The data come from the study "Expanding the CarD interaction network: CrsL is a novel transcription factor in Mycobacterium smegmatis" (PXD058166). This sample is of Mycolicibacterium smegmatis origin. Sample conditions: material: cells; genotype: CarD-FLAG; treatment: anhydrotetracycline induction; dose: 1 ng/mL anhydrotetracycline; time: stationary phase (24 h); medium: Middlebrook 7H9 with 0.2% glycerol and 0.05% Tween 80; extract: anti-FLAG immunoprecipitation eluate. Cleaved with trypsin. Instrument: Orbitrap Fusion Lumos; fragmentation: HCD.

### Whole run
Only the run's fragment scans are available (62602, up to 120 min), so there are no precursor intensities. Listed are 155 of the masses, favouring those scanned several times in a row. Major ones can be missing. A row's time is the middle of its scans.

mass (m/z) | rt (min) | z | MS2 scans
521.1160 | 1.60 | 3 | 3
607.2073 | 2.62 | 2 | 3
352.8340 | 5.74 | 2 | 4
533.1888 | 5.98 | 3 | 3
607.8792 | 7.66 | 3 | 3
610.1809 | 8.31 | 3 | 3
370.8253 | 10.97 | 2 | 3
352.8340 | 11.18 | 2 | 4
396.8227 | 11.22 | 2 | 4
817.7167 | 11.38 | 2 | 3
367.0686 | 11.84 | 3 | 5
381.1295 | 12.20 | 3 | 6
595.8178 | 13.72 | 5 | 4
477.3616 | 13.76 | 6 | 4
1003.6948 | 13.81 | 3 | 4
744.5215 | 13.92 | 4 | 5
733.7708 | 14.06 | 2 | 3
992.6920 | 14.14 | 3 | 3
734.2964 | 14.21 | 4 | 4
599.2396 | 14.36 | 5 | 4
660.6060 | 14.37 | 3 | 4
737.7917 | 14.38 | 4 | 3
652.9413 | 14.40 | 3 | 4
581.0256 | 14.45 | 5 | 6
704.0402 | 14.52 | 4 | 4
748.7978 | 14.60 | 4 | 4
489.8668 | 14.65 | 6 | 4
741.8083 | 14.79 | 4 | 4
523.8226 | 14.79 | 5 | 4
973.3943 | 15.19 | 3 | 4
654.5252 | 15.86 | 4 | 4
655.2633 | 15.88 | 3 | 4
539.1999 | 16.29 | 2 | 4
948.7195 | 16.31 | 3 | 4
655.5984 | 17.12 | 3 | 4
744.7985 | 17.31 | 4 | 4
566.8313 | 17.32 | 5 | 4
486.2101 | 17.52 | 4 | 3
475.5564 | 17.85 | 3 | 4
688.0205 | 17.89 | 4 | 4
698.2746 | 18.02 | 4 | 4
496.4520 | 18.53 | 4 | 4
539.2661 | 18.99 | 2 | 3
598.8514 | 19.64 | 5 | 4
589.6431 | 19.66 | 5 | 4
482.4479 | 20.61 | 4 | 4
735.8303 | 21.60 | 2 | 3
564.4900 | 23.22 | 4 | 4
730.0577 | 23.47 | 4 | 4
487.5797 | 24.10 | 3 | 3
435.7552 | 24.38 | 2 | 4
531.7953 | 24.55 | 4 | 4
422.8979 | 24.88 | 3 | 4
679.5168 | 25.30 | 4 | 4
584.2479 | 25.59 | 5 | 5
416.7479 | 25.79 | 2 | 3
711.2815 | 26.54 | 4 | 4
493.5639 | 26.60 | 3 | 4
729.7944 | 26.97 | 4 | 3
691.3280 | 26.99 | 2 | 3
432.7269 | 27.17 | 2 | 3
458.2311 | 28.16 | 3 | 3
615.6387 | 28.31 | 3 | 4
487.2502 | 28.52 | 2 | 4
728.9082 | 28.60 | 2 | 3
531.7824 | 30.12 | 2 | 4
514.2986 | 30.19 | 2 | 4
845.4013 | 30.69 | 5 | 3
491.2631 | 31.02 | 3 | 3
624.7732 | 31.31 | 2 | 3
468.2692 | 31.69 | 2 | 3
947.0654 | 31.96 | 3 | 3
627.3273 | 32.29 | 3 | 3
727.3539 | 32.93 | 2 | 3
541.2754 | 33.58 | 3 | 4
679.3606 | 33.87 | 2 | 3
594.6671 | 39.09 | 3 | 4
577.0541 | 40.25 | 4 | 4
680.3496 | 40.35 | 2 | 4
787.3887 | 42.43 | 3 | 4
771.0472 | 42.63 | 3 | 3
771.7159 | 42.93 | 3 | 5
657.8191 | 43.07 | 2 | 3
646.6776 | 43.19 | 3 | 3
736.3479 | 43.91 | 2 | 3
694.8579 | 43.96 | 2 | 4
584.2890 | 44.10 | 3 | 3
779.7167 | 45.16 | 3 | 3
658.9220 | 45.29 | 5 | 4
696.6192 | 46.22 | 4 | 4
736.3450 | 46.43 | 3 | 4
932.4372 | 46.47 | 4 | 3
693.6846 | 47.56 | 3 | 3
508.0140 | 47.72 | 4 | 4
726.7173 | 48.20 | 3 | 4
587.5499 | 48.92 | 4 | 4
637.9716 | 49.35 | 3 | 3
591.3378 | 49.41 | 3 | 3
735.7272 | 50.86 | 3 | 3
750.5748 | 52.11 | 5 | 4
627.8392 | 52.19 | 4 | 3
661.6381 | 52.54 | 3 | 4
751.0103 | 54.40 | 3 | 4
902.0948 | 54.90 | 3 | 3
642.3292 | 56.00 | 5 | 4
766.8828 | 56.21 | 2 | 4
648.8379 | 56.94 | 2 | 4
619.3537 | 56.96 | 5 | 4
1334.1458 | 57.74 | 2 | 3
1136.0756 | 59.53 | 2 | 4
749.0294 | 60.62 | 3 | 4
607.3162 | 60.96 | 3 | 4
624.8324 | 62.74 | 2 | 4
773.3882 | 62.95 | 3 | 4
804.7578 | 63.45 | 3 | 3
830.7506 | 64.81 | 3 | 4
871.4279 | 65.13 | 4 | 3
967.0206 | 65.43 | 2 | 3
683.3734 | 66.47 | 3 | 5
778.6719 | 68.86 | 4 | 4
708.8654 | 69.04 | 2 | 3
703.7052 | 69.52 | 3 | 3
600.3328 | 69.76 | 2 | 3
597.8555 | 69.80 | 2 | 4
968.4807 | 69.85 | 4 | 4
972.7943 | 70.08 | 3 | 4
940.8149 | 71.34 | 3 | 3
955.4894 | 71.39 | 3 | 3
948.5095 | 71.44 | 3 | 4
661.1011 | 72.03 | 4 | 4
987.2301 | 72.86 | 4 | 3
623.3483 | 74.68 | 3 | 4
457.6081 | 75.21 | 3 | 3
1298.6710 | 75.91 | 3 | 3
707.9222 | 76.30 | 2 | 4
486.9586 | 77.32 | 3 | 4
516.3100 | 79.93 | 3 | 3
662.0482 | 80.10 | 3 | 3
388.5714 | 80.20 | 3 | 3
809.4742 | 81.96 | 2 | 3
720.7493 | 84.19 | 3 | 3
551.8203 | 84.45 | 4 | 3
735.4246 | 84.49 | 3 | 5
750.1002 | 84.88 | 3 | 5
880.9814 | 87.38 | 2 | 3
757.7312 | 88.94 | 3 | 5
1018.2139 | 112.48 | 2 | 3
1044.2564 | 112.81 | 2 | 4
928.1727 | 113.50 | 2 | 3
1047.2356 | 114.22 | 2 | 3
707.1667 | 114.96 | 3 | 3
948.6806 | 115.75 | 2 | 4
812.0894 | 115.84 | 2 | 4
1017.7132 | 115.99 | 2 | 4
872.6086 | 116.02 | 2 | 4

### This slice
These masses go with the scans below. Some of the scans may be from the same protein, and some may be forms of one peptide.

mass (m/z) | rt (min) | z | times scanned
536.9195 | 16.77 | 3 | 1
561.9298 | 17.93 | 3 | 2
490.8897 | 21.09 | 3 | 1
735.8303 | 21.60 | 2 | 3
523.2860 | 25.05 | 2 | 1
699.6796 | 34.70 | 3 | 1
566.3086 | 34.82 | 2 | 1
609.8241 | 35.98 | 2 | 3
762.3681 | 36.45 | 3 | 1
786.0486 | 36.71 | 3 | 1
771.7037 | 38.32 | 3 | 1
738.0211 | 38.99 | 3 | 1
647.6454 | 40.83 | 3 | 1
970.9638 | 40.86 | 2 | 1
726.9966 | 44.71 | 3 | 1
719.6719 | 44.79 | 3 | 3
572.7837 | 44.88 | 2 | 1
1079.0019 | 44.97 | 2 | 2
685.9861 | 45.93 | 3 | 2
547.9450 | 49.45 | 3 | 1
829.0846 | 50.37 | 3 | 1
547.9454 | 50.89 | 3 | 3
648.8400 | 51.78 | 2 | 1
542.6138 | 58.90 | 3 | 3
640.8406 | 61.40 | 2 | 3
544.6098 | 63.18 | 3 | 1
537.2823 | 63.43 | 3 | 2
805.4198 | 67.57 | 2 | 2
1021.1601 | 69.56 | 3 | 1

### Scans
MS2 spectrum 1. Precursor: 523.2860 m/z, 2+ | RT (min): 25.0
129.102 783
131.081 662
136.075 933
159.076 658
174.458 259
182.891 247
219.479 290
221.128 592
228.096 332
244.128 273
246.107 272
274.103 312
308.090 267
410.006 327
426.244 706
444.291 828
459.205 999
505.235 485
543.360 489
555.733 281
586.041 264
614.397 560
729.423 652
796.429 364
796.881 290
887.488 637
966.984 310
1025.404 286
Identified fragments: 444.291 is y4, 543.360 is y5 +V, 614.397 is y6 +A, 729.423 is y7 +D, 887.488 is y9 +SA, 159.076 is b2 +SA, 246.107 is b3 +S, 228.096 is b3-H2O, 131.081 is a2, 274.103 is internal SAD
Matches:
  SASADAVLVGR [0.99]

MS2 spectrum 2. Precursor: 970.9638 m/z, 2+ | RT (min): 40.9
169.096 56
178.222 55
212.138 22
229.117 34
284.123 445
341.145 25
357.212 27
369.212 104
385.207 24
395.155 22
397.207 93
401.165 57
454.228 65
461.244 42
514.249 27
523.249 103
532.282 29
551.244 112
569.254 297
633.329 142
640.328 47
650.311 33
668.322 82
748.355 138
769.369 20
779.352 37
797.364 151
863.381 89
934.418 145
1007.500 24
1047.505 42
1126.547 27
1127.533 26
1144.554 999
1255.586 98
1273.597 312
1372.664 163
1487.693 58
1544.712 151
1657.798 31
Identified fragments: 461.244 is y4, 532.282 is y5 +A, 633.329 is y6 +T, 748.355 is y7 +D, 863.381 is y8 +D, 934.418 is y9 +A, 1047.505 is y10 +L, 1144.554 is y11 +P, 1273.597 is y12 +E, 1372.664 is y13 +V, 1487.693 is y14 +D, 1544.712 is y15 +G, 1657.798 is y16 +L, 169.096 is b2 +PA, 284.123 is b3 +D, 397.207 is b4 +L, 454.228 is b5 +G, 569.254 is b6 +D, 668.322 is b7 +V, 797.364 is b8 +E, 1007.500 is b10 +PL, 1126.547 is y11-H2O, 1127.533 is y11-NH3, 1255.586 is y12-H2O, 551.244 is b6-H2O, 650.311 is b7-H2O, 779.352 is b8-H2O, 369.212 is a4, 640.328 is a7, 769.369 is a8, 229.117 is internal DL, 385.207 is internal LGDV, 401.165 is internal DLGD
Matches:
  PADLGDVEPLADDTASQAR [0.99]

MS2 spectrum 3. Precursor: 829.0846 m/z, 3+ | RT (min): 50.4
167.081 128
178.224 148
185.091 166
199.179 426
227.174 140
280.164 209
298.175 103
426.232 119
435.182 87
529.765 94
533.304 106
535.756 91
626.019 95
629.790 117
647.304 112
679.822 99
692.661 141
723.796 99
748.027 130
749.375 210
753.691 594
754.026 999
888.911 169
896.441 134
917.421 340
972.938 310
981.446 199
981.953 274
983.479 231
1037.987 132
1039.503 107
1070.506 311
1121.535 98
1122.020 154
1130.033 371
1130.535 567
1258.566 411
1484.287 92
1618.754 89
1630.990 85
Identified fragments: 533.304 is y4, 749.375 is y6 +TD, 896.441 is y7 +F, 983.479 is y8 +S, 1070.506 is y9 +S, 535.756 is y9²⁺, 1258.566 is y11 +GM, 629.790 is y11²⁺, 1618.754 is y14 +FNV, 888.911 is y16²⁺ +GT, 917.421 is y17²⁺ +G, 981.446 is y18²⁺ +Q, 1037.987 is y19²⁺ +I, 1130.033 is y21²⁺ +PS, 753.691 is y21³⁺, 227.174 is b2 +II, 972.938 is y18-NH3²⁺, 199.179 is a2, 167.081 is internal PS-H2O, 185.091 is internal PS, 280.164 is internal IPS-H2O, 298.175 is internal IPS, 426.232 is internal PSIQ, 754.026 is y21³⁺+i, 981.953 is y18²⁺+i, 1130.535 is y21²⁺+i
Matches:
  IIPSIQGGTFNVGMSSFTDTKER [0.99]

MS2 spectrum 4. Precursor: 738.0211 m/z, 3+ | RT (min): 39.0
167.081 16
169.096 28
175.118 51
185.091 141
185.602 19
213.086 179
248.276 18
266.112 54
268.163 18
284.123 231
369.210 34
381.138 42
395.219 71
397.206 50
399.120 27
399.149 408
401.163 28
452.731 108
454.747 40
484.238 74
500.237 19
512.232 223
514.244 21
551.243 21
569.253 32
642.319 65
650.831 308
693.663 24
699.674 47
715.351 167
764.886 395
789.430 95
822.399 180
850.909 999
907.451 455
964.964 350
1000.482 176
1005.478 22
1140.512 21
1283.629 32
Identified fragments: 175.118 is y1 +R, 789.430 is y7, 395.219 is y7²⁺, 452.731 is y8²⁺ +D, 650.831 is y12²⁺, 715.351 is y13²⁺ +E, 764.886 is y14²⁺ +V, 822.399 is y15²⁺ +D, 850.909 is y16²⁺ +G, 907.451 is y17²⁺ +L, 964.964 is y18²⁺ +D, 1000.482 is y19²⁺ +A, 699.674 is y20³⁺ +P, 213.086 is b2 +DP, 284.123 is b3 +A, 399.149 is b4 +D, 512.232 is b5 +L, 569.253 is b6 +G, 1283.629 is y12-NH3, 642.319 is y12-NH3²⁺, 266.112 is b3-H2O, 381.138 is b4-H2O, 551.243 is b6-H2O, 185.091 is a2, 484.238 is a5, 169.096 is internal PA, 397.206 is internal PADL, 401.163 is internal DLGD
Matches:
  DPADLGDVEPLADDTASQARR [0.99]

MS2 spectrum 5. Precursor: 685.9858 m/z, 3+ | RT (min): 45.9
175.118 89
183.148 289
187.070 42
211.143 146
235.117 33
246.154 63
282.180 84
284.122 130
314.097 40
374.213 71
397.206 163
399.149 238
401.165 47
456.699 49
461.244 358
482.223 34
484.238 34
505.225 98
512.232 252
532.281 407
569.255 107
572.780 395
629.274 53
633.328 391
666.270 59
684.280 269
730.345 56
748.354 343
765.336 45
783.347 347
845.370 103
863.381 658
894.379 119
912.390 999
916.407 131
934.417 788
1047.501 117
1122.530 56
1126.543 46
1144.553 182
Relative to scan 2, the neutral mass is about 115.02 Da heavier. The peaks in common include scan 2's y4, y5, y6, y7, y8, y9, y10 and y11. Moved by the same mass: that scan's b2 to 284.122 (b3 here), b3 to 399.149 (b4 here), b4 to 512.232 (b5 here), b5 to 569.255 (b6 here), b6 to 684.280 (b7 here).
Identified fragments: 175.118 is y1 +R, 246.154 is y2 +A, 374.213 is y3 +Q, 461.244 is y4 +S, 532.281 is y5 +A, 633.328 is y6 +T, 748.354 is y7 +D, 863.381 is y8 +D, 934.417 is y9 +A, 1047.501 is y10 +L, 1144.553 is y11 +P, 572.780 is y11²⁺, 284.122 is b3 +DPA, 399.149 is b4 +D, 512.232 is b5 +L, 569.255 is b6 +G, 684.280 is b7 +D, 783.347 is b8 +V, 912.390 is b9 +E, 1122.530 is b11 +PL, 730.345 is y7-H2O, 845.370 is y8-H2O, 916.407 is y9-H2O, 1126.543 is y11-H2O, 666.270 is b7-H2O, 765.336 is b8-H2O, 894.379 is b9-H2O, 484.238 is a5, 183.148 is internal PL-CO, 187.070 is internal AD, 211.143 is internal PL, 282.180 is internal PLA, 397.206 is internal PADL, 401.165 is internal DLGD
Matches:
  DPADLGDVEPLADDTASQAR [0.99]

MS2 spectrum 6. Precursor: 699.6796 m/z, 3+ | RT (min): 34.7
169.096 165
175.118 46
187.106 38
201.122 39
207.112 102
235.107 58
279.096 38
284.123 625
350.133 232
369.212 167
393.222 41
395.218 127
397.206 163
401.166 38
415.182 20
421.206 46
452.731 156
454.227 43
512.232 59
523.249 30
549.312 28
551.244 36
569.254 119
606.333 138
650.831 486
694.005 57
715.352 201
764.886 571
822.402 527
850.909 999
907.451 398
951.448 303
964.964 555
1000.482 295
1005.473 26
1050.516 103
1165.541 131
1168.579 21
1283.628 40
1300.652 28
Relative to scan 4, the neutral mass is about 115.02 Da lighter. Recurring here: scan 4's y12²⁺, y13²⁺, y14²⁺, y15²⁺, y16²⁺, y17²⁺, y18²⁺ and y19²⁺. Shifted by that mass: scan 4's b3 to 169.096 (b2 here), b4 to 284.123 (b3 here), b5 to 397.206 (b4 here), b6 to 454.227 (b5 here).
Identified fragments: 175.118 is y1 +R, 395.218 is y7²⁺, 452.731 is y8²⁺ +D, 1300.652 is y12, 650.831 is y12²⁺, 715.352 is y13²⁺ +E, 764.886 is y14²⁺ +V, 822.402 is y15²⁺ +D, 850.909 is y16²⁺ +G, 907.451 is y17²⁺ +L, 964.964 is y18²⁺ +D, 1000.482 is y19²⁺ +A, 169.096 is b2 +PA, 284.123 is b3 +D, 397.206 is b4 +L, 454.227 is b5 +G, 569.254 is b6 +D, 1283.628 is y12-NH3, 551.244 is b6-H2O, 369.212 is a4, 694.005 is precursor-NH3³⁺, 401.166 is internal DLGD, 415.182 is internal LADD, 512.232 is internal PLADD
Matches:
  PADLGDVEPLADDTASQARR [0.99]

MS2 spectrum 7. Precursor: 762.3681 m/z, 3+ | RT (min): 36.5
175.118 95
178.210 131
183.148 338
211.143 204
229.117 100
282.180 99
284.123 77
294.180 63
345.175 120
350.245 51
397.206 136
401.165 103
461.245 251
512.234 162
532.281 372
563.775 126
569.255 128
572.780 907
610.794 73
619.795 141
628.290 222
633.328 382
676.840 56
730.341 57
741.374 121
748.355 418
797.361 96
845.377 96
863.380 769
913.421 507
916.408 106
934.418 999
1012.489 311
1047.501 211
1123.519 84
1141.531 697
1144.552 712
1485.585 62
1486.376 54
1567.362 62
Relative to scan 5, this peptide measures about 229.15 Da heavier. Shared peaks include that scan's y5, y6, y7, y8, y9, y10, y11 and y11²⁺. Moved by the same mass: that scan's b4 to 628.290 (b6 here), b5 to 741.374 (b7 here), b7 to 913.421 (b9 here), b8 to 1012.489 (b10 here), b9 to 1141.531 (b11 here).
Identified fragments: 175.118 is y1 +R, 461.245 is y4 +SQA, 532.281 is y5 +A, 633.328 is y6 +T, 748.355 is y7 +D, 863.380 is y8 +D, 934.418 is y9 +A, 1047.501 is y10 +L, 1144.552 is y11 +P, 572.780 is y11²⁺, 345.175 is b3 +KTD, 628.290 is b6 +PAD, 741.374 is b7 +L, 913.421 is b9 +GD, 1012.489 is b10 +V, 1141.531 is b11 +E, 619.795 is b12²⁺ +P, 730.341 is y7-H2O, 845.377 is y8-H2O, 916.408 is y9-H2O, 563.775 is y11-H2O²⁺, 1123.519 is b11-H2O, 610.794 is b12-H2O²⁺, 183.148 is internal PL-CO, 211.143 is internal PL, 229.117 is internal DL, 282.180 is internal PLA, 284.123 is internal DPA, 397.206 is internal PADL, 401.165 is internal DLGD, 512.234 is internal PLADD, 569.255 is internal PADLGD
Matches:
  KTDPADLGDVEPLADDTASQAR [0.99]

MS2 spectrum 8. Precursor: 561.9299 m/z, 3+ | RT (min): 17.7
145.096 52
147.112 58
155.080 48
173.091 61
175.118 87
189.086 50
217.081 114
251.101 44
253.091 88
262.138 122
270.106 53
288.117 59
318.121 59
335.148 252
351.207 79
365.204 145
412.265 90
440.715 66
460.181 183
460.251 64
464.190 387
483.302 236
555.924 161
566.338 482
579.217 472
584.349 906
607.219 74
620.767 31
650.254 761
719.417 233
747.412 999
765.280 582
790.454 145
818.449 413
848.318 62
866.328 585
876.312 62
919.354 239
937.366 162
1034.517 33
Identified fragments: 175.118 is y1 +R, 335.148 is y2 +C[Carbamidomethyl], 464.190 is y3 +E, 579.217 is y4 +D, 650.254 is y5 +A, 765.280 is y6 +D, 866.328 is y7 +T, 937.366 is y8 +A, 412.265 is b3 +[Carbamidomethyl]-RVV, 483.302 is b4 +A, 584.349 is b5 +T, 747.412 is b6 +Y, 818.449 is b7 +A, 460.251 is b8²⁺ +T, 1034.517 is b9 +D, 318.121 is y2-NH3, 848.318 is y7-H2O, 919.354 is y8-H2O, 460.181 is y8-H2O²⁺, 566.338 is b5-H2O, 365.204 is b6-H2O²⁺, 719.417 is a6, 790.454 is a7, 555.924 is precursor-H2O³⁺, 145.096 is internal AT-CO, 155.080 is internal AT-H2O, 173.091 is internal AT, 189.086 is internal TD-CO, 217.081 is internal TD, 270.106 is internal ATD-H2O, 288.117 is internal ATD
Matches:
  [Carbamidomethyl]-RVVATYATDADEC[Carbamidomethyl]R [0.70]

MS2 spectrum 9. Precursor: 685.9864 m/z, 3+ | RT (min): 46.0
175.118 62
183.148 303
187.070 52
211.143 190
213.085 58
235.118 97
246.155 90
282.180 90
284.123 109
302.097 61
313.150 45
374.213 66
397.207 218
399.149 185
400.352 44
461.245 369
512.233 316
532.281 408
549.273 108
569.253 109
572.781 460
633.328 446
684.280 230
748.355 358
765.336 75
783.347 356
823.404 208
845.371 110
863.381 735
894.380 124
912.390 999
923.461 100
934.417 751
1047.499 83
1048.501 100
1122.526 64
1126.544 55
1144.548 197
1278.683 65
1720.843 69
Same precursor as scan 5 and at about the same time. Shared peaks include scan 5's y5, y6, y7, y8, y9, y10, y11 and y11²⁺.
Identified fragments: 175.118 is y1 +R, 246.155 is y2 +A, 374.213 is y3 +Q, 461.245 is y4 +S, 532.281 is y5 +A, 633.328 is y6 +T, 748.355 is y7 +D, 863.381 is y8 +D, 934.417 is y9 +A, 1047.499 is y10 +L, 1144.548 is y11 +P, 572.781 is y11²⁺, 213.085 is b2 +DP, 284.123 is b3 +A, 399.149 is b4 +D, 512.233 is b5 +L, 569.253 is b6 +G, 684.280 is b7 +D, 783.347 is b8 +V, 912.390 is b9 +E, 1122.526 is b11 +PL, 845.371 is y8-H2O, 1126.544 is y11-H2O, 765.336 is b8-H2O, 894.380 is b9-H2O, 183.148 is internal PL-CO, 187.070 is internal AD, 211.143 is internal PL, 282.180 is internal PLA, 302.097 is internal ADD, 397.207 is internal PADL, 1048.501 is y10+i
Matches:
  DPADLGDVEPLADDTASQAR [0.99]

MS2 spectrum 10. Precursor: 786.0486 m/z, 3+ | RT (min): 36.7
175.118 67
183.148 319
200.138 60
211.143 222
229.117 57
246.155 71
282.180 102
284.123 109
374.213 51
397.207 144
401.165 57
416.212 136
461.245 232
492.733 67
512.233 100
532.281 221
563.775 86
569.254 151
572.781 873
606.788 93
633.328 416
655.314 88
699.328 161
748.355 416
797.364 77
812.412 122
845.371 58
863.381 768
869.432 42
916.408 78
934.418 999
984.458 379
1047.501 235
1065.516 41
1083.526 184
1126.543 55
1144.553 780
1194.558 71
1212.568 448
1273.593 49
Compared with scan 7, this peptide measures about 71.04 Da heavier. The peaks in common include that scan's y5, y6, y7, y8, y9, y10, y11 and y11²⁺. Shifted by that mass: scan 7's b3 to 416.212 (b4 here), b6 to 699.328 (b7 here), b7 to 812.412 (b8 here), b9 to 984.458 (b10 here), b10 to 1083.526 (b11 here).
Identified fragments: 175.118 is y1 +R, 246.155 is y2 +A, 374.213 is y3 +Q, 461.245 is y4 +S, 532.281 is y5 +A, 633.328 is y6 +T, 748.355 is y7 +D, 863.381 is y8 +D, 934.418 is y9 +A, 1047.501 is y10 +L, 1144.553 is y11 +P, 572.781 is y11²⁺, 1273.593 is y12 +E, 200.138 is b2 +AK, 416.212 is b4 +TD, 699.328 is b7 +PAD, 812.412 is b8 +L, 869.432 is b9 +G, 984.458 is b10 +D, 492.733 is b10²⁺, 1083.526 is b11 +V, 1212.568 is b12 +E, 606.788 is b12²⁺, 655.314 is b13²⁺ +P, 845.371 is y8-H2O, 916.408 is y9-H2O, 1126.543 is y11-H2O, 563.775 is y11-H2O²⁺, 1065.516 is b11-H2O, 1194.558 is b12-H2O, 183.148 is internal PL-CO, 211.143 is internal PL, 229.117 is internal DL, 282.180 is internal PLA, 284.123 is internal DPA, 397.207 is internal PADL, 401.165 is internal DLGD, 512.233 is internal PLADD, 569.254 is internal PADLGD
Matches:
  AKTDPADLGDVEPLADDTASQAR [0.99]

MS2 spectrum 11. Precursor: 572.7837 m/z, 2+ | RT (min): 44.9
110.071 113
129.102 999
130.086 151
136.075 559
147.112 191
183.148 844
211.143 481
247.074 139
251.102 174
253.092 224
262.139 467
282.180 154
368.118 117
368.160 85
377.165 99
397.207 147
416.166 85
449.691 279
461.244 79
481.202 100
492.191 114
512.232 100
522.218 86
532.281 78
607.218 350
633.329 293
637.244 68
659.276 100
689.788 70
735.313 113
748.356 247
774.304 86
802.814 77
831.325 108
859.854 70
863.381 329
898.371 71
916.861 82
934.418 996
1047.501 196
Against scan 2, the neutral mass is about 796.36 Da lighter. Shared peaks include scan 2's y4, y5, y6, y7, y8, y9 and y10. Moved by the same mass: scan 2's b10 to 211.143 (b2 here).
Identified fragments: 461.244 is y4, 532.281 is y5 +A, 633.329 is y6 +T, 748.356 is y7 +D, 863.381 is y8 +D, 934.418 is y9 +A, 1047.501 is y10 +L, 211.143 is b2 +PL, 282.180 is b3 +A, 397.207 is b4 +D, 512.232 is b5 +D, 183.148 is a2
Matches:
  PLADDTASQAR [0.99]

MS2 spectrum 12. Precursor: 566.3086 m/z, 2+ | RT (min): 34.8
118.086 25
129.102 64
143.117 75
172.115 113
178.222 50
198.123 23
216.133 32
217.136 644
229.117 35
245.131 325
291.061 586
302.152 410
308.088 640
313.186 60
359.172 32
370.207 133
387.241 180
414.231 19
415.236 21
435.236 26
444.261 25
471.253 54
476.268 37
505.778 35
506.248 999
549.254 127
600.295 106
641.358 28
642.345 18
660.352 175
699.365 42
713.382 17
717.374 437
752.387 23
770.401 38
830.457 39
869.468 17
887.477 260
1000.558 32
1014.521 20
Identified fragments: 118.086 is y1 +V, 476.268 is y4 +KTE, 660.352 is y6 +PS, 717.374 is y7 +G, 830.457 is y8 +I, 887.477 is y9 +G, 1000.558 is y10 +L, 245.131 is b2 +ML, 302.152 is b3 +G, 415.236 is b4 +I, 1014.521 is b10, 229.117 is y2-H2O, 642.345 is y6-H2O, 699.365 is y7-H2O, 869.468 is y9-H2O, 435.236 is y9-H2O²⁺, 217.136 is a2, 387.241 is a4, 198.123 is internal SK-H2O, 216.133 is internal SK, 313.186 is internal PSK, 370.207 is internal GPSK, 414.231 is internal PSKT
Matches:
  MLGIGPSKTEV [0.99]

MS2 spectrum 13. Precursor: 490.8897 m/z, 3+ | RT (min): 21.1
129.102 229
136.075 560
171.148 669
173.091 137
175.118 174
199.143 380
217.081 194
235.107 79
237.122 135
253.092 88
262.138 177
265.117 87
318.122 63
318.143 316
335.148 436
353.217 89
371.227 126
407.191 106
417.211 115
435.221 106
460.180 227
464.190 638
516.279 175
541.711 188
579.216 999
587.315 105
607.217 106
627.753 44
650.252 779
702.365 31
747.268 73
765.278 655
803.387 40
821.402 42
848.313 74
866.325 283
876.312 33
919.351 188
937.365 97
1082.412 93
Identified fragments: 175.118 is y1 +R, 335.148 is y2 +C[Carbamidomethyl], 464.190 is y3 +E, 579.216 is y4 +D, 650.252 is y5 +A, 765.278 is y6 +D, 866.325 is y7 +T, 937.365 is y8 +A, 199.143 is b2 +VV, 371.227 is b4 +AT, 821.402 is b8, 318.122 is y2-NH3, 747.268 is y6-H2O, 848.313 is y7-H2O, 919.351 is y8-H2O, 460.180 is y8-H2O²⁺, 1082.412 is y9-H2O, 541.711 is y9-H2O²⁺, 627.753 is y11-H2O²⁺, 353.217 is b4-H2O, 516.279 is b5-H2O, 587.315 is b6-H2O, 803.387 is b8-H2O, 171.148 is a2, 173.091 is internal AT, 217.081 is internal TD, 235.107 is internal YA, 237.122 is internal TY-CO, 265.117 is internal TY, 407.191 is internal ATYA, 435.221 is internal VATY, 136.075 is Y immonium
Matches:
  VVATYATDADEC[Carbamidomethyl]R [0.99]

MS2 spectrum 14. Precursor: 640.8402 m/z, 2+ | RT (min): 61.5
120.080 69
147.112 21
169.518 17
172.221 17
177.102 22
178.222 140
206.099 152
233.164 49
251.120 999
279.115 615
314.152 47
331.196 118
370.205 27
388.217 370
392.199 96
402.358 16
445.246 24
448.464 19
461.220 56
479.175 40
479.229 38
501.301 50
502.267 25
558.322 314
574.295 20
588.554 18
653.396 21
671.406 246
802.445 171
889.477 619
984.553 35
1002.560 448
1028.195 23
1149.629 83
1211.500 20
Identified fragments: 147.112 is y1 +K, 331.196 is y3 +PS, 388.217 is y4 +G, 501.301 is y5 +I, 558.322 is y6 +G, 671.406 is y7 +L, 802.445 is y8 +M, 889.477 is y9 +S, 445.246 is y9²⁺, 1002.560 is y10 +L, 1149.629 is y11 +F, 279.115 is b2 +MF, 392.199 is b3 +L, 479.229 is b4 +S, 370.205 is y4-H2O, 653.396 is y7-H2O, 984.553 is y10-H2O, 461.220 is b4-H2O, 251.120 is a2, 120.080 is F immonium
Matches:
  MFLSMLGIGPSK [0.99]

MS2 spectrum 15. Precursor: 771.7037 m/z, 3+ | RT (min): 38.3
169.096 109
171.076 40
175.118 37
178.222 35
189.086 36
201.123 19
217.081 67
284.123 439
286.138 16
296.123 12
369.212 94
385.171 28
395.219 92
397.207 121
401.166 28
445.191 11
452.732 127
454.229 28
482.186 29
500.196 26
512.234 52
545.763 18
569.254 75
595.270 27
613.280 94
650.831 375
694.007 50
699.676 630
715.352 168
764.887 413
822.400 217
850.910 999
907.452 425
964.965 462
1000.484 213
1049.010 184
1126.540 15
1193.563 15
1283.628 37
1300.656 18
Compared with scan 4, this peptide measures about 101.05 Da heavier. Shared peaks include scan 4's y13²⁺, y14²⁺, y15²⁺, y16²⁺, y17²⁺, y18²⁺, y19²⁺ and y20³⁺. Moved by the same mass: scan 4's b3 to 385.171 (b4 here), b4 to 500.196 (b5 here), b5 to 613.280 (b6 here).
Identified fragments: 175.118 is y1 +R, 395.219 is y7²⁺, 452.732 is y8²⁺ +D, 545.763 is y10²⁺ +AD, 1300.656 is y12 +PL, 650.831 is y12²⁺, 715.352 is y13²⁺ +E, 764.887 is y14²⁺ +V, 822.400 is y15²⁺ +D, 850.910 is y16²⁺ +G, 907.452 is y17²⁺ +L, 964.965 is y18²⁺ +D, 1000.484 is y19²⁺ +A, 1049.010 is y20²⁺ +P, 699.676 is y20³⁺, 217.081 is b2 +TD, 385.171 is b4 +PA, 500.196 is b5 +D, 613.280 is b6 +L, 1283.628 is y12-NH3, 296.123 is b3-H2O, 482.186 is b5-H2O, 595.270 is b6-H2O, 189.086 is a2, 286.138 is a3, 169.096 is internal PA, 284.123 is internal DPA, 397.207 is internal PADL, 401.166 is internal DLGD, 454.229 is internal PADLG, 512.234 is internal PLADD, 569.254 is internal PADLGD
Matches:
  TDPADLGDVEPLADDTASQARR [0.99]

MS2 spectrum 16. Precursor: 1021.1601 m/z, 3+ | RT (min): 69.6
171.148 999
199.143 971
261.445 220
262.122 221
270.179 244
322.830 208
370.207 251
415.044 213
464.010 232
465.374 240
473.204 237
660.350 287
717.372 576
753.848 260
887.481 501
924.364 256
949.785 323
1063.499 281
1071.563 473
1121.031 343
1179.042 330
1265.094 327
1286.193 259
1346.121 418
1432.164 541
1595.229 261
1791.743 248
Compared with scan 12, the neutral mass is about 1929.86 Da heavier. Shared peaks include that scan's y6, y7 and y9.
Identified fragments: 660.350 is y6, 717.372 is y7 +G, 887.481 is y9 +GI, 1121.031 is y20²⁺, 1346.121 is y24²⁺, 1432.164 is y26²⁺ +AT, 199.143 is b2 +VV, 270.179 is b3 +A, 171.148 is a2, 370.207 is internal GPSK
Matches:
  VVATYATDADEC[Carbamidomethyl]RMFLSMLGIGPSKTEV [0.90]

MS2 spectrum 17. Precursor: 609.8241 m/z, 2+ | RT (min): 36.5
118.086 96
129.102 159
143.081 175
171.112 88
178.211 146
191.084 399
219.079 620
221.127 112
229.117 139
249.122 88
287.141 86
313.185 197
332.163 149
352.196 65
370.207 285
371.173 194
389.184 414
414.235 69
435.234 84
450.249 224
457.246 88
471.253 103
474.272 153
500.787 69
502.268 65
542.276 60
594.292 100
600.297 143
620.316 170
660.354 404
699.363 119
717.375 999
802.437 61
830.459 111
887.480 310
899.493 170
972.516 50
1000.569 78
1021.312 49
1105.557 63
Compared with scan 12, the neutral mass is about 87.03 Da heavier. Shared peaks include that scan's y1, y6, y7, y8, y9 and y10. Moved by the same mass: that scan's b2 to 332.163 (b3 here), b3 to 389.184 (b4 here), b4 to 502.268 (b5 here).
Identified fragments: 118.086 is y1 +V, 660.354 is y6, 717.375 is y7 +G, 830.459 is y8 +I, 887.480 is y9 +G, 1000.569 is y10 +L, 500.787 is y10²⁺, 219.079 is b2 +SM, 332.163 is b3 +L, 389.184 is b4 +G, 502.268 is b5 +I, 972.516 is b10, 229.117 is y2-H2O, 699.363 is y7-H2O, 435.234 is y9-H2O²⁺, 371.173 is b4-H2O, 542.276 is b11-H2O²⁺, 191.084 is a2, 474.272 is a5, 171.112 is internal LG, 313.185 is internal PSK, 370.207 is internal GPSK, 414.235 is internal PSKT
Matches:
  SMLGIGPSKTEV [0.99]

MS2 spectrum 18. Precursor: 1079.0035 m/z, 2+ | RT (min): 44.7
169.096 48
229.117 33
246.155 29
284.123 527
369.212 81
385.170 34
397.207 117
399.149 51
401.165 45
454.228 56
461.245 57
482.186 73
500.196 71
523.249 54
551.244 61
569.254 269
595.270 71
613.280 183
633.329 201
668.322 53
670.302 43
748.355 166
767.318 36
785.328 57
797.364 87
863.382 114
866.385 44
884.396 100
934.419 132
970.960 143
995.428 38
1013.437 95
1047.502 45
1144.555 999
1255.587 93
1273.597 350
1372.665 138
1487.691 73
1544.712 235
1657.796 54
Relative to scan 9, the neutral mass is about 101.06 Da heavier. Shared peaks include scan 9's y2, y4, y6, y7, y8, y9, y10 and y11. Shifted by that mass: scan 9's b3 to 385.170 (b4 here), b4 to 500.196 (b5 here), b5 to 613.280 (b6 here), b6 to 670.302 (b7 here), b7 to 785.328 (b8 here).
Identified fragments: 246.155 is y2 +AR, 461.245 is y4 +SQ, 633.329 is y6 +TA, 748.355 is y7 +D, 863.382 is y8 +D, 934.419 is y9 +A, 1047.502 is y10 +L, 1144.555 is y11 +P, 1273.597 is y12 +E, 1372.665 is y13 +V, 1487.691 is y14 +D, 1544.712 is y15 +G, 1657.796 is y16 +L, 970.960 is y19²⁺ +PAD, 385.170 is b4, 500.196 is b5 +D, 613.280 is b6 +L, 670.302 is b7 +G, 785.328 is b8 +D, 884.396 is b9 +V, 1013.437 is b10 +E, 1255.587 is y12-H2O, 482.186 is b5-H2O, 595.270 is b6-H2O, 767.318 is b8-H2O, 866.385 is b9-H2O, 995.428 is b10-H2O, 169.096 is internal PA, 229.117 is internal DL, 284.123 is internal DPA, 397.207 is internal PADL, 399.149 is internal DPAD, 401.165 is internal DLGD, 454.228 is internal PADLG, 569.254 is internal PADLGD
Matches:
  TDPADLGDVEPLADDTASQAR [0.99]

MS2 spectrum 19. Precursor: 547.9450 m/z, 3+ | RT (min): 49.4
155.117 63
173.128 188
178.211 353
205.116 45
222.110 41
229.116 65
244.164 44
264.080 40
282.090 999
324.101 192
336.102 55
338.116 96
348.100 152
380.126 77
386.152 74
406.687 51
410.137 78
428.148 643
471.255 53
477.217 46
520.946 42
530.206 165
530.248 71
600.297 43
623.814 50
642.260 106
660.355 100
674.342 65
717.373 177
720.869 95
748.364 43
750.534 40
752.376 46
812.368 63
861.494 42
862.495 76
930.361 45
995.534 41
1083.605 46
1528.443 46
Relative to scan 17, the neutral mass is about 423.18 Da heavier. The peaks in common include that scan's y6 and y7. Moved by the same mass: that scan's b2 to 642.260 (b5 here), b4 to 812.368 (b7 here).
Identified fragments: 660.355 is y6, 717.373 is y7 +G, 642.260 is b5, 812.368 is b7 +LG, 229.116 is y2-H2O, 1083.605 is y11-CH4SO, 477.217 is b4-H2O, 748.364 is b7-CH4SO
Matches:
  M[Oxidation]FLSM[Oxidation]LGIGPSKTEV [0.90]

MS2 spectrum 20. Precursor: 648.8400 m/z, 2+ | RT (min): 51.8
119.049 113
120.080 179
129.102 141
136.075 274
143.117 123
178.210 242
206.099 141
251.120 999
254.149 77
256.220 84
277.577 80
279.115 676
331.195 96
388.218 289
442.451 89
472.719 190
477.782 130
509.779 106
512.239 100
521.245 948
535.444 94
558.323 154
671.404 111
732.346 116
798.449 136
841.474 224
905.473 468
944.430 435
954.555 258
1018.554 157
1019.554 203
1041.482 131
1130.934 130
Compared with scan 14, the neutral mass is about 16.00 Da heavier. The peaks in common include scan 14's b2, y3, y4, y6 and y7. Moved by the same mass: scan 14's y9 to 905.473, y10 to 1018.554.
Identified fragments: 331.195 is y3 +PSK, 388.218 is y4 +G, 558.323 is y6 +GI, 671.404 is y7 +L, 905.473 is y9 +SM[Oxidation], 1018.554 is y10 +L, 509.779 is y10²⁺, 279.115 is b2 +MF, 129.102 is y1-H2O, 841.474 is y9-CH4SO, 954.555 is y10-CH4SO, 477.782 is y10-CH4SO²⁺, 251.120 is a2, 120.080 is F immonium
Matches:
  MFLSM[Oxidation]LGIGPSK [0.99]

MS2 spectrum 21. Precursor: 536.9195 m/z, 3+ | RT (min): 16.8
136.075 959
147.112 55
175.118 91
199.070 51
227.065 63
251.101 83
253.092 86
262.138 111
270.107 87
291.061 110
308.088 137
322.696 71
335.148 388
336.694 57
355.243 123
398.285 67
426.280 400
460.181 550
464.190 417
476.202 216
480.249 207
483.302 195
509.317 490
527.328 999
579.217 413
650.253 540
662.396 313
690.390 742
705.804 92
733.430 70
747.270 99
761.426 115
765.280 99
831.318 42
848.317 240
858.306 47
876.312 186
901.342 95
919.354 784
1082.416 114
Relative to scan 13, this peptide measures about 138.09 Da heavier. Recurring here: that scan's y1, y2, y3, y4, y5 and y6.
Identified fragments: 175.118 is y1 +R, 335.148 is y2 +C[Carbamidomethyl], 464.190 is y3 +E, 579.217 is y4 +D, 650.253 is y5 +A, 765.280 is y6 +D, 848.317 is y7 +T[Dehydrated], 919.354 is y8 +A, 460.181 is y8²⁺, 1082.416 is y9 +Y, 355.243 is b3 +RVV, 426.280 is b4 +A, 527.328 is b5 +T, 690.390 is b6 +Y, 761.426 is b7 +A, 480.249 is b9²⁺ +T[Dehydrated]D, 747.270 is y6-H2O, 901.342 is y8-H2O, 509.317 is b5-H2O, 336.694 is b6-H2O²⁺, 398.285 is a4, 662.396 is a6, 733.430 is a7, 199.070 is internal T[Dehydrated]D, 270.107 is internal AT[Dehydrated]D, 136.075 is Y immonium
Matches:
  RVVATYAT[Dehydrated]DADEC[Carbamidomethyl]R [0.65]
  RVVATYATD[Dehydrated]ADEC[Carbamidomethyl]R [0.25]

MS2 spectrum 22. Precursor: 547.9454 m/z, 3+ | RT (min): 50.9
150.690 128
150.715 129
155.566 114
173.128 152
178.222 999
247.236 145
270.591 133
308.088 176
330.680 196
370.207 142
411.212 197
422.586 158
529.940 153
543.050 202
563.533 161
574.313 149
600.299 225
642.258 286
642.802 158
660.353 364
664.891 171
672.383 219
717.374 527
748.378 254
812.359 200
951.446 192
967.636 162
The same precursor as scan 19. Recurring here: that scan's b5, b7, y6 and y7.
Identified fragments: 660.353 is y6, 330.680 is y6²⁺, 717.374 is y7 +G, 642.258 is b5, 812.359 is b7 +LG, 370.207 is internal GPSK
Matches:
  M[Oxidation]FLSM[Oxidation]LGIGPSKTEV [0.90]

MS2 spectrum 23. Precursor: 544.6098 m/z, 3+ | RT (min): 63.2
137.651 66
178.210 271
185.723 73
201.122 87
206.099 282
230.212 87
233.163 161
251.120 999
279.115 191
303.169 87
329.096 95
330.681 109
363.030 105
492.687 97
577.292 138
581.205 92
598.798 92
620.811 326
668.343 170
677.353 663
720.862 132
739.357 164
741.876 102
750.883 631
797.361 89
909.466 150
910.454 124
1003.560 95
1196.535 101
Identified fragments: 739.357 is y7, 909.466 is y9 +GI, 577.292 is y11²⁺ +ML, 620.811 is y12²⁺ +S, 677.353 is y13²⁺ +L, 750.883 is y14²⁺ +F, 279.115 is b2 +MF, 668.343 is y13-H2O²⁺, 741.876 is y14-H2O²⁺, 251.120 is a2, 201.122 is internal LS
Matches:
  MFLSMLGIGPSKTEV with a sodium ion in place of a proton (+21.982 Da) (unlocalised) [0.40]

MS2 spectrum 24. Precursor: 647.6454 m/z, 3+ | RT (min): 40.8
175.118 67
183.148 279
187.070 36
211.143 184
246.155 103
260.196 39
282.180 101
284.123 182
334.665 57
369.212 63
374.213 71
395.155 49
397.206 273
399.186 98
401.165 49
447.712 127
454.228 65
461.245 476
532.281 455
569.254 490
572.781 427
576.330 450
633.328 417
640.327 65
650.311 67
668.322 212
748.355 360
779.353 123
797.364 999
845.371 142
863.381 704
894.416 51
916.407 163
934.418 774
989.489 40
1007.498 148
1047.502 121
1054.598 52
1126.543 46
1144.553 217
The same neutral mass as scan 2, in a different charge state and at about the same time. Recurring here: scan 2's y4, y5, y6, y7, y8, y9, y10 and y11.
Identified fragments: 175.118 is y1 +R, 246.155 is y2 +A, 374.213 is y3 +Q, 461.245 is y4 +S, 532.281 is y5 +A, 633.328 is y6 +T, 748.355 is y7 +D, 863.381 is y8 +D, 934.418 is y9 +A, 1047.502 is y10 +L, 1144.553 is y11 +P, 572.781 is y11²⁺, 284.123 is b3 +PAD, 397.206 is b4 +L, 454.228 is b5 +G, 569.254 is b6 +D, 668.322 is b7 +V, 797.364 is b8 +E, 894.416 is b9 +P, 1007.498 is b10 +L, 845.371 is y8-H2O, 916.407 is y9-H2O, 1126.543 is y11-H2O, 650.311 is b7-H2O, 779.353 is b8-H2O, 989.489 is b10-H2O, 369.212 is a4, 640.327 is a7, 183.148 is internal PL-CO, 187.070 is internal AD, 211.143 is internal PL, 282.180 is internal PLA, 401.165 is internal DLGD
Matches:
  PADLGDVEPLADDTASQAR [0.99]

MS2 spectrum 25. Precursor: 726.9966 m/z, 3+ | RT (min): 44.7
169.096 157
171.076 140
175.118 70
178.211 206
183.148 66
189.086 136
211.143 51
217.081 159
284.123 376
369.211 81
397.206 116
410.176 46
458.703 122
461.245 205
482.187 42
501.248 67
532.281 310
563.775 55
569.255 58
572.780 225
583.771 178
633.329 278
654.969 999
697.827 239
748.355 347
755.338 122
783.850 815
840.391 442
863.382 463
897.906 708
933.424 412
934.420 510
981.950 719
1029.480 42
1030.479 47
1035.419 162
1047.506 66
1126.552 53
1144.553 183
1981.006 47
Against scan 18, the neutral mass is about 21.98 Da heavier. Recurring here: scan 18's y4, y6, y7, y8, y9, y10 and y11. Shifted by that mass, divided by the ion's charge: that scan's b10 to 1035.419, y19²⁺ to 981.950.
Identified fragments: 175.118 is y1 +R, 461.245 is y4 +SQA, 532.281 is y5 +A, 633.329 is y6 +T, 748.355 is y7 +D, 863.382 is y8 +D, 934.420 is y9 +A, 1047.506 is y10 +L, 1144.553 is y11 +P, 572.780 is y11²⁺, 697.827 is y13²⁺ +VE[Cation:Na], 755.338 is y14²⁺ +D, 783.850 is y15²⁺ +G, 840.391 is y16²⁺ +L, 897.906 is y17²⁺ +D, 933.424 is y18²⁺ +A, 981.950 is y19²⁺ +P, 654.969 is y19³⁺, 217.081 is b2 +TD, 1035.419 is b10, 458.703 is y9-H2O²⁺, 1030.479 is y10-NH3, 1126.552 is y11-H2O, 563.775 is y11-H2O²⁺, 482.187 is b5-H2O, 189.086 is a2, 169.096 is internal PA, 183.148 is internal PL-CO, 211.143 is internal PL, 284.123 is internal DPA, 397.206 is internal PADL, 569.255 is internal PADLGD
Matches:
  TDPADLGDVEPLADDTASQAR plus a sodium ion in place of a proton (+21.982 Da), site not determined [0.90]

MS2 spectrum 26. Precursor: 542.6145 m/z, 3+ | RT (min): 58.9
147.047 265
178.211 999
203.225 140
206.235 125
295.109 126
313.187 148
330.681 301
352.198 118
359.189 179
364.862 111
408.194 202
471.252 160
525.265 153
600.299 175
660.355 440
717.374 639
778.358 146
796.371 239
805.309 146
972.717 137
Relative to scan 19, the neutral mass is about 15.99 Da lighter. Recurring here: that scan's y6 and y7. Moved by the same mass: that scan's b7 to 796.371.
Identified fragments: 660.355 is y6, 330.681 is y6²⁺, 717.374 is y7 +G, 359.189 is y7²⁺, 295.109 is b2 +M[Oxidation]F, 408.194 is b3 +L, 796.371 is b7, 778.358 is b7-H2O, 313.187 is internal PSK
Matches:
  M[Oxidation]FLSMLGIGPSKTEV [0.90]

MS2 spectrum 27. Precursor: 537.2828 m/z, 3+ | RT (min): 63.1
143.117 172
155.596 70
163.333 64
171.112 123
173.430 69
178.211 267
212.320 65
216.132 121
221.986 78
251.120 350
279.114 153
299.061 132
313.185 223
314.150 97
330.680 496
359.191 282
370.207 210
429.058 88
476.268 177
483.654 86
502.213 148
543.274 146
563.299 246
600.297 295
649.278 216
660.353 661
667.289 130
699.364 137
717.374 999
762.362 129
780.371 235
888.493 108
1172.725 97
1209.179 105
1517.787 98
Relative to scan 26, the neutral mass is about 16.00 Da lighter. Shared peaks include scan 26's y6, y6²⁺, y7 and y7²⁺. Moved by the same mass: scan 26's b2 to 279.114, b7 to 780.371.
Identified fragments: 476.268 is y4, 563.299 is y5 +S, 660.353 is y6 +P, 330.680 is y6²⁺, 717.374 is y7 +G, 359.191 is y7²⁺, 279.114 is b2 +MF, 780.371 is b7, 699.364 is y7-H2O, 762.362 is b7-H2O, 251.120 is a2, 143.117 is internal LG-CO, 171.112 is internal LG, 216.132 is internal SK, 313.185 is internal PSK, 370.207 is internal GPSK, 543.274 is internal PSKTE
Matches:
  MFLSMLGIGPSKTEV [0.90]

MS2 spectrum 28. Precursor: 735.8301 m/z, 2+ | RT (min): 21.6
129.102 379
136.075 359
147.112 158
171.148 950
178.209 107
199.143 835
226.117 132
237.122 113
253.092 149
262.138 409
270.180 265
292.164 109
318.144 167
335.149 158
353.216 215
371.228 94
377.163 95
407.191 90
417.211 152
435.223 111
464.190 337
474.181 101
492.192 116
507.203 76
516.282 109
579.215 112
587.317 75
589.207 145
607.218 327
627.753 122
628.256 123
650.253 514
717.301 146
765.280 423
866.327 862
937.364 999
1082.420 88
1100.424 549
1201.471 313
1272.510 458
Same neutral mass as scan 13, in a different charge state. The peaks in common include that scan's b4, y2, y3, y4, y5, y6, y7 and y8.
Identified fragments: 335.149 is y2 +C[Carbamidomethyl]R, 464.190 is y3 +E, 579.215 is y4 +D, 650.253 is y5 +A, 765.280 is y6 +D, 866.327 is y7 +T, 937.364 is y8 +A, 1100.424 is y9 +Y, 1201.471 is y10 +T, 1272.510 is y11 +A, 199.143 is b2 +VV, 270.180 is b3 +A, 371.228 is b4 +T, 1082.420 is y9-H2O, 627.753 is y11-H2O²⁺, 353.216 is b4-H2O, 516.282 is b5-H2O, 587.317 is b6-H2O, 171.148 is a2, 407.191 is internal ATYA, 435.223 is internal VATY, 136.075 is Y immonium, 628.256 is y11-H2O²⁺+i
Matches:
  VVATYATDADEC[Carbamidomethyl]R [0.99]

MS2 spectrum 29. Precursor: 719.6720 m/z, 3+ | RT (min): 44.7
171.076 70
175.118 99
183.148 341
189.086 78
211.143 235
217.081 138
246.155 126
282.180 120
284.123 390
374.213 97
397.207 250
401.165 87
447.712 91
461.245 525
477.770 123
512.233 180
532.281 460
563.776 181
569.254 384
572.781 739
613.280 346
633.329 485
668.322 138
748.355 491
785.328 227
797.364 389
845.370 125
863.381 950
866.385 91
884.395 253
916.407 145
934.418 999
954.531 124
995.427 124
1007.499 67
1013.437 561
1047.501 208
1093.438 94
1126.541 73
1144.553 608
Same neutral mass as scan 18, in a different charge state and at about the same time. The peaks in common include that scan's y2, y4, y6, y7, y8, y9, y10 and y11.
Identified fragments: 175.118 is y1 +R, 246.155 is y2 +A, 374.213 is y3 +Q, 461.245 is y4 +S, 532.281 is y5 +A, 633.329 is y6 +T, 748.355 is y7 +D, 863.381 is y8 +D, 934.418 is y9 +A, 1047.501 is y10 +L, 1144.553 is y11 +P, 572.781 is y11²⁺, 217.081 is b2 +TD, 613.280 is b6, 785.328 is b8 +GD, 884.395 is b9 +V, 1013.437 is b10 +E, 845.370 is y8-H2O, 916.407 is y9-H2O, 1126.541 is y11-H2O, 563.776 is y11-H2O²⁺, 866.385 is b9-H2O, 995.427 is b10-H2O, 189.086 is a2, 183.148 is internal PL-CO, 211.143 is internal PL, 282.180 is internal PLA, 284.123 is internal DPA, 397.207 is internal PADL, 401.165 is internal DLGD, 512.233 is internal PLADD, 569.254 is internal PADLGD
Matches:
  TDPADLGDVEPLADDTASQAR [0.99]

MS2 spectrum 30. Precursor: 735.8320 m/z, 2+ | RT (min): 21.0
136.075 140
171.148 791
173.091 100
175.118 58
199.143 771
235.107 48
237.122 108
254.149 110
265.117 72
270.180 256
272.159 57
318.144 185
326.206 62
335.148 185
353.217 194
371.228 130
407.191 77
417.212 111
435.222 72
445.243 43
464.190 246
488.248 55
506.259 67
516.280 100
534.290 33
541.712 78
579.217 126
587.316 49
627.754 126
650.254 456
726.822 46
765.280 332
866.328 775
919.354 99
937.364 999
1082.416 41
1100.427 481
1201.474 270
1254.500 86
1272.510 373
Same neutral mass as scan 13, in a different charge state and at about the same time. Shared peaks include that scan's y1, y2, y3, y4, y5, y6, y7 and y8.
Identified fragments: 175.118 is y1 +R, 335.148 is y2 +C[Carbamidomethyl], 464.190 is y3 +E, 579.217 is y4 +D, 650.254 is y5 +A, 765.280 is y6 +D, 866.328 is y7 +T, 937.364 is y8 +A, 1100.427 is y9 +Y, 1201.474 is y10 +T, 1272.510 is y11 +A, 199.143 is b2 +VV, 270.180 is b3 +A, 371.228 is b4 +T, 534.290 is b5 +Y, 919.354 is y8-H2O, 1082.416 is y9-H2O, 541.712 is y9-H2O²⁺, 1254.500 is y11-H2O, 627.754 is y11-H2O²⁺, 353.217 is b4-H2O, 516.280 is b5-H2O, 587.316 is b6-H2O, 171.148 is a2, 726.822 is precursor-H2O²⁺, 173.091 is internal AT, 235.107 is internal YA, 237.122 is internal TY-CO, 254.149 is internal VAT-H2O, 265.117 is internal TY, 272.159 is internal VAT, 407.191 is internal ATYA, 435.222 is internal VATY, 136.075 is Y immonium
Matches:
  VVATYATDADEC[Carbamidomethyl]R [0.99]

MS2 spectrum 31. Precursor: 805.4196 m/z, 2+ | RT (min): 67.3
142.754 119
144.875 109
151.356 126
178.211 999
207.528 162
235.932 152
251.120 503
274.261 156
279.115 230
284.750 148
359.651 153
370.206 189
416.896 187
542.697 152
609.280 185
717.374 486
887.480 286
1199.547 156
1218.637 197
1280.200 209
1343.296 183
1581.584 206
Against scan 14, this peptide measures about 329.16 Da heavier. Recurring here: that scan's b2. Shifted by that mass: scan 14's y4 to 717.374 (y7 here), y6 to 887.480 (y9 here), y9 to 1218.637 (y12 here).
Identified fragments: 717.374 is y7, 887.480 is y9 +GI, 1218.637 is y12 +SML, 279.115 is b2 +MF, 251.120 is a2, 370.206 is internal GPSK
Matches:
  MFLSMLGIGPSKTEV [0.90]

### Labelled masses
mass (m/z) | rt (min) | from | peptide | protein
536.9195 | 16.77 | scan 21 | RVVATYAT[Dehydrated]DADEC[Carbamidomethyl]R (site uncertain) | Uncharacterized protein (I7GFU6)
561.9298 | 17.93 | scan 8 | [Carbamidomethyl]-RVVATYATDADEC[Carbamidomethyl]R (uncertain) | Uncharacterized protein (I7GFU6), if the peptide is right
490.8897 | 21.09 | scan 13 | VVATYATDADEC[Carbamidomethyl]R | Uncharacterized protein (I7GFU6)
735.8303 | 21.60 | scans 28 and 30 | VVATYATDADEC[Carbamidomethyl]R | Uncharacterized protein (I7GFU6)
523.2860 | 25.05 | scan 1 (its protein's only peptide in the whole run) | SASADAVLVGR | Conserved transmembrane protein (I7GFI8) (rests on one peptide)
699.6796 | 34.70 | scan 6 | PADLGDVEPLADDTASQARR | Uncharacterized protein (I7GFU6)
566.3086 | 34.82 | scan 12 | MLGIGPSKTEV | Uncharacterized protein (I7GFU6)
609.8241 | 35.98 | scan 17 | SMLGIGPSKTEV | Uncharacterized protein (I7GFU6)
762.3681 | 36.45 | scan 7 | KTDPADLGDVEPLADDTASQAR | Uncharacterized protein (I7GFU6)
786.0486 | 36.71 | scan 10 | AKTDPADLGDVEPLADDTASQAR | Uncharacterized protein (I7GFU6)
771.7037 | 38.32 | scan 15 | TDPADLGDVEPLADDTASQARR | Uncharacterized protein (I7GFU6)
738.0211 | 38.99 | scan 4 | DPADLGDVEPLADDTASQARR | Uncharacterized protein (I7GFU6)
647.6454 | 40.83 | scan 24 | PADLGDVEPLADDTASQAR | Uncharacterized protein (I7GFU6)
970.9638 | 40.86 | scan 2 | PADLGDVEPLADDTASQAR | Uncharacterized protein (I7GFU6)
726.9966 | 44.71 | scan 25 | TDPADLGDVEPLADDTASQAR with a sodium ion in place of a proton (+21.982 Da) (unlocalised) | Uncharacterized protein (I7GFU6)
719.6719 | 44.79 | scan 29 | TDPADLGDVEPLADDTASQAR | Uncharacterized protein (I7GFU6)
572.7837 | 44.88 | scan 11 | PLADDTASQAR | Uncharacterized protein (I7GFU6)
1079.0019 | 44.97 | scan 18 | TDPADLGDVEPLADDTASQAR | Uncharacterized protein (I7GFU6)
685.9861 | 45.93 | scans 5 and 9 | DPADLGDVEPLADDTASQAR | Uncharacterized protein (I7GFU6)
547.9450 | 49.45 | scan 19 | M[Oxidation]FLSM[Oxidation]LGIGPSKTEV | Uncharacterized protein (I7GFU6)
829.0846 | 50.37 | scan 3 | IIPSIQGGTFNVGMSSFTDTKER | ABC-type amino acid transport system, secreted component (A0QXB0)
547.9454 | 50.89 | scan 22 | M[Oxidation]FLSM[Oxidation]LGIGPSKTEV | Uncharacterized protein (I7GFU6)
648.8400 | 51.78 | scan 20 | MFLSM[Oxidation]LGIGPSK | Uncharacterized protein (I7GFU6)
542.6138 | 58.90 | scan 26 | M[Oxidation]FLSMLGIGPSKTEV | Uncharacterized protein (I7GFU6)
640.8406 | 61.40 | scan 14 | MFLSMLGIGPSK | Uncharacterized protein (I7GFU6)
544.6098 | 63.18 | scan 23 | MFLSMLGIGPSKTEV plus a sodium ion in place of a proton (+21.982 Da), site not determined (only a guess) | Uncharacterized protein (I7GFU6), if the peptide is right
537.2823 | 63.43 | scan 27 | MFLSMLGIGPSKTEV | Uncharacterized protein (I7GFU6)
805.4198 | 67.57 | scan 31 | MFLSMLGIGPSKTEV | Uncharacterized protein (I7GFU6)
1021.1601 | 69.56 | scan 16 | VVATYATDADEC[Carbamidomethyl]RMFLSMLGIGPSKTEV | Uncharacterized protein (I7GFU6)

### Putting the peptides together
- Scans 2, 4, 5, 6, 7, 9, 10, 11, 12, 13, 14, 15, 16, 17, 18, 19, 20, 21, 22, 24, 25, 26, 27, 28, 29, 30 and 31: 16 peptides of Uncharacterized protein (MSMEI_5730, I7GFU6). These scans cover residues 3-54 of its 54 residues. Scans 8 and 23 may belong here too.